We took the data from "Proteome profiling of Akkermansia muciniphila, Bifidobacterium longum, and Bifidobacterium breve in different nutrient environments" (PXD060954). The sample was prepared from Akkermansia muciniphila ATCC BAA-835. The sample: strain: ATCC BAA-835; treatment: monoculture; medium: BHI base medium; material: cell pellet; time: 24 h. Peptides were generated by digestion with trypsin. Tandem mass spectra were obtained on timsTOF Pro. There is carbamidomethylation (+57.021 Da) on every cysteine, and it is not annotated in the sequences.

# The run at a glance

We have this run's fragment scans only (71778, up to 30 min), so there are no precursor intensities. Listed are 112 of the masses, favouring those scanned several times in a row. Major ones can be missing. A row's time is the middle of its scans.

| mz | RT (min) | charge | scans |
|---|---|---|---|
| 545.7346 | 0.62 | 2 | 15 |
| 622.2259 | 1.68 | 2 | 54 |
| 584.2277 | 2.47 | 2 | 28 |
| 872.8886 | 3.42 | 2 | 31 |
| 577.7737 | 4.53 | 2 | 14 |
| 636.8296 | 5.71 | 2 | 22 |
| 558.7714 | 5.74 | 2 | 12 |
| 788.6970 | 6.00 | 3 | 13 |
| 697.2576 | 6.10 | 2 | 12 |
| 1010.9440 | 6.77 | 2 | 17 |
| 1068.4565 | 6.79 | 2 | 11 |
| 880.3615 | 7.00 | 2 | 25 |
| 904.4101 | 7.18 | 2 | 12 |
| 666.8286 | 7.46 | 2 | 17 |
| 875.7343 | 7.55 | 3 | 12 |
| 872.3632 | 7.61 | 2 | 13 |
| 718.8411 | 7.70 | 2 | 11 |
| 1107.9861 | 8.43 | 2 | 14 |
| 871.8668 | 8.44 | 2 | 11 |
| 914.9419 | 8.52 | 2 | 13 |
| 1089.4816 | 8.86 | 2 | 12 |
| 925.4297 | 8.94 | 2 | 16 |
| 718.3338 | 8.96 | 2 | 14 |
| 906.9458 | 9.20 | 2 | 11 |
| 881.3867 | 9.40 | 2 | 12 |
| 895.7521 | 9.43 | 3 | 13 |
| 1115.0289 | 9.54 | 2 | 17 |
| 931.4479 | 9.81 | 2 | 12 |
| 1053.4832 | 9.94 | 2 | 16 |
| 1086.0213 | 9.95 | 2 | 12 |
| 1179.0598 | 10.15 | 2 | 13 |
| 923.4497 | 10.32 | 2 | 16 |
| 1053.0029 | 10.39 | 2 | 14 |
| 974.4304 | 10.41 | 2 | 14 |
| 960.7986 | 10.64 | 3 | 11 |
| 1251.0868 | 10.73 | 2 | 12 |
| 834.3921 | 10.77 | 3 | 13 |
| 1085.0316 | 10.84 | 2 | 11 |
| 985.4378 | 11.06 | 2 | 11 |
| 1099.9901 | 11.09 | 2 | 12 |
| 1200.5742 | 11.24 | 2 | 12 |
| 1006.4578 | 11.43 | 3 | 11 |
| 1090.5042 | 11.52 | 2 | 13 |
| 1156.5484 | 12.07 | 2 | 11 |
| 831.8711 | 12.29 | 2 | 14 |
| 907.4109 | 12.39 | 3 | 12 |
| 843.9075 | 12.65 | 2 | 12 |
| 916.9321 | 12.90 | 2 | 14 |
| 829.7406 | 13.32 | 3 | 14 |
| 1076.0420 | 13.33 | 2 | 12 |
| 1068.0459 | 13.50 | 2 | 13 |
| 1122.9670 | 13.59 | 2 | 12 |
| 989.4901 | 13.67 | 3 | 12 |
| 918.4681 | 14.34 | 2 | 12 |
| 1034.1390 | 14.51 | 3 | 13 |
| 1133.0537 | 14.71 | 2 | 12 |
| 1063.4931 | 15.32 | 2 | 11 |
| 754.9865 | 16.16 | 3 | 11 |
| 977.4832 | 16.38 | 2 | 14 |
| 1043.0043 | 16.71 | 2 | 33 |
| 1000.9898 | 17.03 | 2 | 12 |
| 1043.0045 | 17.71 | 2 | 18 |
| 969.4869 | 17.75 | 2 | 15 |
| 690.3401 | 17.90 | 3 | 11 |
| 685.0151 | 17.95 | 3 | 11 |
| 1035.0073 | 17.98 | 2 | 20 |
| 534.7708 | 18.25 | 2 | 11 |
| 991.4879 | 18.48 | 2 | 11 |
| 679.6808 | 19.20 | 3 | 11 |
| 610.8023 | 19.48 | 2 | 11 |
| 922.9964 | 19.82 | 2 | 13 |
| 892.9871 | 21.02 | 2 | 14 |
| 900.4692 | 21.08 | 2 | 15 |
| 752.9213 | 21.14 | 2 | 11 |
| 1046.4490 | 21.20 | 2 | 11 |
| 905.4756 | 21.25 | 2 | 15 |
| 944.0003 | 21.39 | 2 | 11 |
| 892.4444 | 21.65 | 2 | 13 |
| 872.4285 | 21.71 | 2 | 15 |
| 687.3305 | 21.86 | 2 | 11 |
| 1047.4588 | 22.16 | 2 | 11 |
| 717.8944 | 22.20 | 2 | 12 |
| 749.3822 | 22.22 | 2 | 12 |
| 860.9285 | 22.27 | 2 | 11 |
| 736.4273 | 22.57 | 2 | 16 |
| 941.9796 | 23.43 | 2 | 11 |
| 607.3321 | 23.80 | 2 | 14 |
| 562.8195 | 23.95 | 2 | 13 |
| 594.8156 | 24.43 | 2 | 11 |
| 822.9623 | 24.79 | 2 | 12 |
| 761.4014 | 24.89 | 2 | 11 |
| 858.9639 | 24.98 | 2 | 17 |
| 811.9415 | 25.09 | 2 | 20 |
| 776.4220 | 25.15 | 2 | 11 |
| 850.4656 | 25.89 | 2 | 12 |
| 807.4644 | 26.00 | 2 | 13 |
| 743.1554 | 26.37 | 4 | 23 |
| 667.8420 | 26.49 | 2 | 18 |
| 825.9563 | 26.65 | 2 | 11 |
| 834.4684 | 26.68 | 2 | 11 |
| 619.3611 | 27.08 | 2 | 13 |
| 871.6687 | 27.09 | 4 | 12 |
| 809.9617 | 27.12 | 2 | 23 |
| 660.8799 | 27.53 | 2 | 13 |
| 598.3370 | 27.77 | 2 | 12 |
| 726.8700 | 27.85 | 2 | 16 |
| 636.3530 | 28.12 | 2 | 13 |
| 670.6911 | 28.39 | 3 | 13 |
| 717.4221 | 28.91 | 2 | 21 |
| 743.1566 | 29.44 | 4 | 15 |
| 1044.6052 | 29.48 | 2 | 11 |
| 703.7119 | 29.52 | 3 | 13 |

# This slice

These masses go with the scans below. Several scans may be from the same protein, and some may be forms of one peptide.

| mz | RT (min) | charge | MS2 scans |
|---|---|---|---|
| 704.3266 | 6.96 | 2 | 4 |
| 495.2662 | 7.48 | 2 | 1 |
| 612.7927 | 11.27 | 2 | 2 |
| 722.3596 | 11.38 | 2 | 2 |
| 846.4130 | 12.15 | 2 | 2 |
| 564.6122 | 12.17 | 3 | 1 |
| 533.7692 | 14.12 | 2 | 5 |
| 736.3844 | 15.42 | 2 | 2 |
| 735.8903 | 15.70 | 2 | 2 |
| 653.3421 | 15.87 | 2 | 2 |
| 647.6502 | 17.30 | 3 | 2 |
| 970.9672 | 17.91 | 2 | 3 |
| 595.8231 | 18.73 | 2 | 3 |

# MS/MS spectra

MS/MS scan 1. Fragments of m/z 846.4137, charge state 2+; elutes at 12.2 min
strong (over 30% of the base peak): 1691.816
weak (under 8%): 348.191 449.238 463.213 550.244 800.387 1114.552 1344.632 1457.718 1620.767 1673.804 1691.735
First choice: AYITEGGTVHLSNDSK (confidence 0.99)
Protein: Signal peptidase I (Amuc_1465, B2UL14)
Peak identities: 348.191 b3, 449.238 b4, 463.213 y4, 550.244 y5, 800.387 y7, 1114.552 y11, 1344.632 y13, 1457.718 y14, 1620.767 y15, 1691.816 p

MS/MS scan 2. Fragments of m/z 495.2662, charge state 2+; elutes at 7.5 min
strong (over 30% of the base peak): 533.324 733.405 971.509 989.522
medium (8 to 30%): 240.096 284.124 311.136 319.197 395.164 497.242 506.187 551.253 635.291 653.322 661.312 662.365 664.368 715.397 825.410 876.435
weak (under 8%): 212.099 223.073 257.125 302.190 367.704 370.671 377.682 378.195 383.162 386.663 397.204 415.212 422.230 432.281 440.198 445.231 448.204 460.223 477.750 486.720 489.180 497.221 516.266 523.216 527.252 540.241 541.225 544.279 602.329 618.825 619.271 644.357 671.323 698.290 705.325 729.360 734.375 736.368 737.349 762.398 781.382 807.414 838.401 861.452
First choice: QQAETITAK (confidence 0.99)
Protein: Signal peptidase I (Amuc_1465, B2UL14)
Peak identities: 240.096 b2-NH3, 257.125 b2, 311.136 b3-NH3, 319.197 y3, 422.230 y8-H2O(2+), 432.281 y4, 533.324 y5, 540.241 b5-H2O, 541.225 b5-NH3, 644.357 y6-H2O, 653.322 b6-H2O, 662.365 y6, 671.323 b6, 715.397 y7-H2O, 733.405 y7, 825.410 b8-H2O, 861.452 y8, 989.522 p

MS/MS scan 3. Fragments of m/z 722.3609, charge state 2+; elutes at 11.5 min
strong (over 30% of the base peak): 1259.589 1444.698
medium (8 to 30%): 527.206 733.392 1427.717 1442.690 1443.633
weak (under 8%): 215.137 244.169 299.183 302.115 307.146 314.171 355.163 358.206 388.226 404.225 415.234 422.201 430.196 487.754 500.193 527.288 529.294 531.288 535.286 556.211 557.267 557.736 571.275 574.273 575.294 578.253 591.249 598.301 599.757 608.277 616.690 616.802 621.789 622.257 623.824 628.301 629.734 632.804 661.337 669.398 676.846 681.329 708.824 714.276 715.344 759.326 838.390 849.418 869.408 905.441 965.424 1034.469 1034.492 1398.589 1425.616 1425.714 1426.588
First choice: ALPQEGDPTLM(ox)QK (confidence 0.95)
Protein: Signal peptidase I (Amuc_1465, B2UL14)
Peak identities: 355.163 int. PQE, 358.206 y3-CH4SO, 422.201 y3, 527.206 int. PQEGD, 535.286 y4, 621.789 y11-NH3(2+), 733.392 y6, 905.441 y8, 1034.492 y9, 1259.589 y11

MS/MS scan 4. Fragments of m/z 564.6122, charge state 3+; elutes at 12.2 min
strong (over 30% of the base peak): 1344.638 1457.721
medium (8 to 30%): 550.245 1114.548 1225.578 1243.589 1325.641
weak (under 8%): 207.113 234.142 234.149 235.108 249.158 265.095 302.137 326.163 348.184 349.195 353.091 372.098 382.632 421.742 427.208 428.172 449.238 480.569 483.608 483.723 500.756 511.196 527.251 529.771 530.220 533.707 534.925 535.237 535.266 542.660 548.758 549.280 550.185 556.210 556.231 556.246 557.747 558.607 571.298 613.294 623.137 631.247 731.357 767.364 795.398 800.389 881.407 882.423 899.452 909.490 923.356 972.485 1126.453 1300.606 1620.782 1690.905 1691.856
Same neutral mass as scan 1, at another charge and at about the same time. The peaks in common include scan 1's b4, y5, y7, y11, y13, y14 and y15.
First choice: AYITEGGTVHLSNDSK (confidence 0.99)
Protein: Signal peptidase I (Amuc_1465, B2UL14)
Peak identities: 207.113 a2, 234.142 y2, 235.108 b2, 449.238 b4, 500.756 y9(2+), 550.245 y5, 558.607 p-H2O(3+), 613.294 y12-H2O(2+), 800.389 y7, 882.423 y8-NH3, 899.452 y8, 1114.548 y11, 1225.578 y12-H2O, 1243.589 y12, 1325.641 b13-H2O, 1344.638 y13, 1457.721 y14, 1620.782 y15

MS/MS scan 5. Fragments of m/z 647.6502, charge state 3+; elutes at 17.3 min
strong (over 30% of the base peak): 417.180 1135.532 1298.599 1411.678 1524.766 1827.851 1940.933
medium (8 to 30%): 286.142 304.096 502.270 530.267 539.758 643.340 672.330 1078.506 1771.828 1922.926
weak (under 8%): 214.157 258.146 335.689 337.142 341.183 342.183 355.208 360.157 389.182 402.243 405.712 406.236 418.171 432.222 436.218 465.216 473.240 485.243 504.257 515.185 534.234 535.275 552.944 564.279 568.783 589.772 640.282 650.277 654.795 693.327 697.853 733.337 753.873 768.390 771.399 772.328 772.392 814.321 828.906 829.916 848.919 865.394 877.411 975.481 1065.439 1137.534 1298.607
First choice: IGDMILYGGSYVHETASK (confidence 0.99)
Protein: Signal peptidase I (Amuc_1465, B2UL14)
Peak identities: 258.146 a3, 286.142 b3, 304.096 int. GDM, 360.157 int. DMI, 389.182 a4, 406.236 y4, 417.180 b4, 473.240 int. DMIL, 502.270 a5, 530.267 b5, 535.275 y5, 539.758 y10(2+), 643.340 b6, 672.330 y6, 753.873 y14-H2O(2+), 771.399 y7, 877.411 y16-NH3(2+), 1078.506 y10, 1135.532 y11, 1298.599 y12, 1411.678 y13, 1524.766 y14, 1827.851 y17, 1940.933 p

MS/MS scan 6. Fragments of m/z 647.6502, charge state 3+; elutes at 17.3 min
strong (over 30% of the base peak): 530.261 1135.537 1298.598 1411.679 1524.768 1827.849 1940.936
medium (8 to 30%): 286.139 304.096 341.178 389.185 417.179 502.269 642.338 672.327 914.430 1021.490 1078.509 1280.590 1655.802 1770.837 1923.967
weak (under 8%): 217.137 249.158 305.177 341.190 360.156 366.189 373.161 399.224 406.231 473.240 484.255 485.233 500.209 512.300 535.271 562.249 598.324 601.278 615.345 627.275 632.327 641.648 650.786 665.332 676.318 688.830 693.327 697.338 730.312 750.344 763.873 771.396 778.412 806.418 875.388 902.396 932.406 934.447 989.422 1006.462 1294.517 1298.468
Same precursor as scan 5 and at about the same time. Shared peaks include scan 5's y6, y7, y10, y11, y12, y13, y14 and y17.
First choice: IGDMILYGGSYVHETASK (confidence 0.99)
Protein: Signal peptidase I (Amuc_1465, B2UL14)
Peak identities: 286.139 b3, 304.096 int. GDM, 305.177 y3, 360.156 int. DMI, 389.185 a4, 406.231 y4, 417.179 b4, 473.240 int. DMIL, 502.269 a5, 530.261 b5, 535.271 y5, 641.648 p-H2O(3+), 672.327 y6, 697.338 y13-H2O(2+), 771.396 y7, 778.412 a7, 806.418 b7, 914.430 y17(2+), 934.447 y8, 1021.490 y9, 1078.509 y10, 1135.537 y11, 1280.590 y12-H2O, 1298.598 y12, 1411.679 y13, 1524.768 y14, 1655.802 y15, 1770.837 y16, 1827.849 y17, 1940.936 p

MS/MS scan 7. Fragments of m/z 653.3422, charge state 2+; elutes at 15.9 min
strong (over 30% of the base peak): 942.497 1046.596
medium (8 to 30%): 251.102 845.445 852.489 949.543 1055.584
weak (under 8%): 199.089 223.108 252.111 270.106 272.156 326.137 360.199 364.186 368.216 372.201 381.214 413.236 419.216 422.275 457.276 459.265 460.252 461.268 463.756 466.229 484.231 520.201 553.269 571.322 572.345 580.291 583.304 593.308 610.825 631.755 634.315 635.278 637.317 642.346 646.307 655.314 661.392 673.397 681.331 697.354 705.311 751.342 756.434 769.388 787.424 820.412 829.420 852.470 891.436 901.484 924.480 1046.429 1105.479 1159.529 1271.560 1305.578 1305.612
First choice: SYLPGDTIVNAR (confidence 0.99)
Protein: Signal peptidase I (Amuc_1465, B2UL14)
Peak identities: 223.108 a2, 251.102 b2, 270.106 int. PGD, 360.199 y3, 364.186 b3, 459.265 y4, 572.345 y5, 583.304 int. PGDTIV, 673.397 y6, 845.445 y8, 924.480 y9-H2O, 942.497 y9, 1055.584 y10

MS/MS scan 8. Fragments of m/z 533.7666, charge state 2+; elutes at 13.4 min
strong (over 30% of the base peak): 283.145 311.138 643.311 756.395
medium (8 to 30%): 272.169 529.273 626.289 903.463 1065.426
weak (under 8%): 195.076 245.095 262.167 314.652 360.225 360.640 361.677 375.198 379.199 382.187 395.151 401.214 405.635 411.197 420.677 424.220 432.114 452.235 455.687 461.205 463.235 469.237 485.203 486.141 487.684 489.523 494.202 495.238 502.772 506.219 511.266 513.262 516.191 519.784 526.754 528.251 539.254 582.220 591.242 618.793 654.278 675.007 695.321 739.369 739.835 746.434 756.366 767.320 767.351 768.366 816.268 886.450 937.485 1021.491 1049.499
First choice: YFLNQEPR (confidence 0.99)
Protein: Signal peptidase I (Amuc_1465, B2UL14)
Peak identities: 272.169 y2, 283.145 a2, 311.138 b2, 375.198 int. FLN, 401.214 y3, 424.220 b3, 452.235 y7(2+), 511.266 y4-H2O, 529.273 y4, 626.289 y5-NH3, 643.311 y5, 739.369 y6-NH3, 756.395 y6, 903.463 y7

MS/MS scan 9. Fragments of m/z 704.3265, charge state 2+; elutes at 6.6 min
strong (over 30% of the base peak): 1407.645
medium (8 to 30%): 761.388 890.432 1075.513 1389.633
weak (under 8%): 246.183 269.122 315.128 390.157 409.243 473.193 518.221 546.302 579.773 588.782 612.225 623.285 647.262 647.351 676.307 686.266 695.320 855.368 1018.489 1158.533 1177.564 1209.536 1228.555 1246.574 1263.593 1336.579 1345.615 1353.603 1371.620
First choice: GSSTGQEGGTHYVK (confidence 0.99)
Protein: Signal peptidase I (Amuc_1465, B2UL14)
Peak identities: 246.183 y2, 315.128 b4-H2O, 390.157 b5, 409.243 y3, 518.221 b6, 546.302 y4, 579.773 y11-H2O(2+), 588.782 y11(2+), 623.285 y12-H2O(2+), 647.262 b7, 647.351 y5, 686.266 b8-H2O, 695.320 p-H2O(2+), 761.388 y7, 890.432 y8, 1018.489 y9, 1075.513 y10, 1158.533 y11-H2O, 1246.574 y12-NH3, 1263.593 y12, 1407.645 p

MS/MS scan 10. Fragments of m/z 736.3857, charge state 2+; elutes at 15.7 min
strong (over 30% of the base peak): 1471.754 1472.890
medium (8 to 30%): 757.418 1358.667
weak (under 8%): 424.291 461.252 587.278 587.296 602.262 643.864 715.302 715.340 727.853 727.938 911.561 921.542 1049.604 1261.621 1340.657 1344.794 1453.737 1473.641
First choice: IPTGSMQPSLN(deam)GIR (confidence 0.60); alternatively other (confidence 0.40)
Protein: Signal peptidase I (Amuc_1465, B2UL14), if the peptide is right
Peak identities: 587.278 b6, 715.340 b7, 757.418 y7, 1261.621 y12, 1340.657 y13-H2O, 1358.667 y13, 1471.754 p

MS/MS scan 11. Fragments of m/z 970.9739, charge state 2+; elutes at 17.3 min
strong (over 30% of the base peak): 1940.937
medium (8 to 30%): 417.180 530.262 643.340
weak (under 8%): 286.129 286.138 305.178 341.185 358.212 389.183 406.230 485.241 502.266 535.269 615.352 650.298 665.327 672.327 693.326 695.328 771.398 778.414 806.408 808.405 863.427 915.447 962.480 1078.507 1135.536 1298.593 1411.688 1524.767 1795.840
Same neutral mass as scan 5, at another charge and at about the same time. Recurring here: scan 5's y5, y6, y7, y10, y11, y12, y13 and y14.
First choice: IGDMILYGGSYVHETASK (confidence 0.99)
Protein: Signal peptidase I (Amuc_1465, B2UL14)
Peak identities: 286.138 b3, 305.178 y3, 358.212 int. MIL, 389.183 a4, 406.230 y4, 417.180 b4, 502.266 a5, 530.262 b5, 535.269 y5, 615.352 a6, 643.340 b6, 672.327 y6, 771.398 y7, 778.414 a7, 806.408 b7, 863.427 b8, 1078.507 y10, 1135.536 y11, 1298.593 y12, 1411.688 y13, 1524.767 y14, 1940.937 p

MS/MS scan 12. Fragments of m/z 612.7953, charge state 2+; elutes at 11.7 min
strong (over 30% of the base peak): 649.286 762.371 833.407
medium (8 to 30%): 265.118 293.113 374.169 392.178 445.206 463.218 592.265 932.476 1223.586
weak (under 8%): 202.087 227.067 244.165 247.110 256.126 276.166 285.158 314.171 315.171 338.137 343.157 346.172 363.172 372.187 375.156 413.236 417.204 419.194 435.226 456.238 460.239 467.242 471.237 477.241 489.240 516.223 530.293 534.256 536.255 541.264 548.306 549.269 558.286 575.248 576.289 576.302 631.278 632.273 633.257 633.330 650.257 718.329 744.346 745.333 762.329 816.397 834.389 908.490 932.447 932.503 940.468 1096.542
First choice: EYVALGDNSTR (confidence 0.99)
Protein: Signal peptidase I (Amuc_1465, B2UL14)
Peak identities: 265.118 a2, 276.166 y2, 293.113 b2, 346.172 y3-NH3, 374.169 b3-H2O, 392.178 b3, 417.204 y8(2+), 445.206 b4-H2O, 463.218 b4, 477.241 y4, 548.306 a5, 558.286 b5-H2O, 575.248 y5-NH3, 576.302 b5, 592.265 y5, 631.278 y6-H2O, 632.273 y6-NH3, 633.330 b6, 649.286 y6, 745.333 y7-NH3, 762.371 y7, 833.407 y8, 932.476 y9

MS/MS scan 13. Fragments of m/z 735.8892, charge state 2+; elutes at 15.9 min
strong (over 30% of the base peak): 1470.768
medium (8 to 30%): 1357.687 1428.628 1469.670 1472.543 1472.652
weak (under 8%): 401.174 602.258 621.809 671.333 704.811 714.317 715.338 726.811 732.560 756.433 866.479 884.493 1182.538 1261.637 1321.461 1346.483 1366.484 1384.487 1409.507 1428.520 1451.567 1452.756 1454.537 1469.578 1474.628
First choice: IPTGSMQPSLNGIR (confidence 0.60); alternatively other (confidence 0.40)
Protein: Signal peptidase I (Amuc_1465, B2UL14), if the peptide is right
Peak identities: 621.809 y12-H2O(2+), 715.338 b7, 756.433 y7, 866.479 y8-H2O, 884.493 y8, 1357.687 y13, 1470.768 p

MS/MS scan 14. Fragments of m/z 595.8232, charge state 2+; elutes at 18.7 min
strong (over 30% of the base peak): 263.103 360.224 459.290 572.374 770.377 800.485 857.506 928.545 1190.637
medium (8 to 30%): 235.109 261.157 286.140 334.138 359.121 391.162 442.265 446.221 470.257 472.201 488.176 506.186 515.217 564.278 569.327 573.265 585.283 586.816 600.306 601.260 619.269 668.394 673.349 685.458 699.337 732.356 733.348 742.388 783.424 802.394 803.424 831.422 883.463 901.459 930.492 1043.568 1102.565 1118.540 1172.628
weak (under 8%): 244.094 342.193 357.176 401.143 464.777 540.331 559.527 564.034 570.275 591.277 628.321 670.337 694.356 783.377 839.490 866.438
First choice: FDAGDLIVVNK (confidence 0.99)
Protein: Signal peptidase I (Amuc_1465, B2UL14)
Peak identities: 235.109 a2, 244.094 int. DAG, 261.157 y2, 263.103 b2, 286.140 int. GDL, 334.138 b3, 357.176 int. AGDL, 359.121 int. DAGD, 360.224 y3, 391.162 b4, 442.265 y4-NH3, 459.290 y4, 464.777 y9(2+), 488.176 b5-H2O, 506.186 b5, 572.374 y5, 586.816 p-H2O(2+), 591.277 a6, 601.260 b6-H2O, 619.269 b6, 685.458 y6, 732.356 b7, 800.485 y7, 803.424 a8, 831.422 b8, 839.490 y8-H2O, 857.506 y8, 928.545 y9, 930.492 b9, 1043.568 y10, 1190.637 p

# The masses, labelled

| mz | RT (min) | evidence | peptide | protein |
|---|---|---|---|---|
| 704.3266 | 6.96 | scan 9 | GSSTGQEGGTHYVK | Signal peptidase I (B2UL14) |
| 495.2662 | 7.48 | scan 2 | QQAETITAK | Signal peptidase I (B2UL14) |
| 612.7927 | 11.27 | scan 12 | EYVALGDNSTR | Signal peptidase I (B2UL14) |
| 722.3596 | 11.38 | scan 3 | ALPQEGDPTLM(ox)QK | Signal peptidase I (B2UL14) |
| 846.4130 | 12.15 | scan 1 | AYITEGGTVHLSNDSK | Signal peptidase I (B2UL14) |
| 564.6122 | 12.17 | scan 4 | AYITEGGTVHLSNDSK | Signal peptidase I (B2UL14) |
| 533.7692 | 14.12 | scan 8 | YFLNQEPR | Signal peptidase I (B2UL14) |
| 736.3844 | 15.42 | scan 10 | IPTGSMQPSLN(deam)GIR (uncertain) | Signal peptidase I (B2UL14), if the peptide is right |
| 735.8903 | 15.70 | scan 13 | IPTGSMQPSLNGIR (uncertain) | Signal peptidase I (B2UL14), if the peptide is right |
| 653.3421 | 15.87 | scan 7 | SYLPGDTIVNAR | Signal peptidase I (B2UL14) |
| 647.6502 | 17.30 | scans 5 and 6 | IGDMILYGGSYVHETASK | Signal peptidase I (B2UL14) |
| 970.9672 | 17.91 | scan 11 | IGDMILYGGSYVHETASK | Signal peptidase I (B2UL14) |
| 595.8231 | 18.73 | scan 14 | FDAGDLIVVNK | Signal peptidase I (B2UL14) |

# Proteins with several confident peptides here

- Scans 1, 2, 3, 4, 5, 6, 7, 8, 9, 11, 12 and 14: 9 peptides of Signal peptidase I (Amuc_1465, B2UL14). These scans cover residues 89-97, 154-184, 225-232, 243-265, 293-306, 364-379 and 385-395 of its 431 residues. Scans 10 and 13 may belong here too.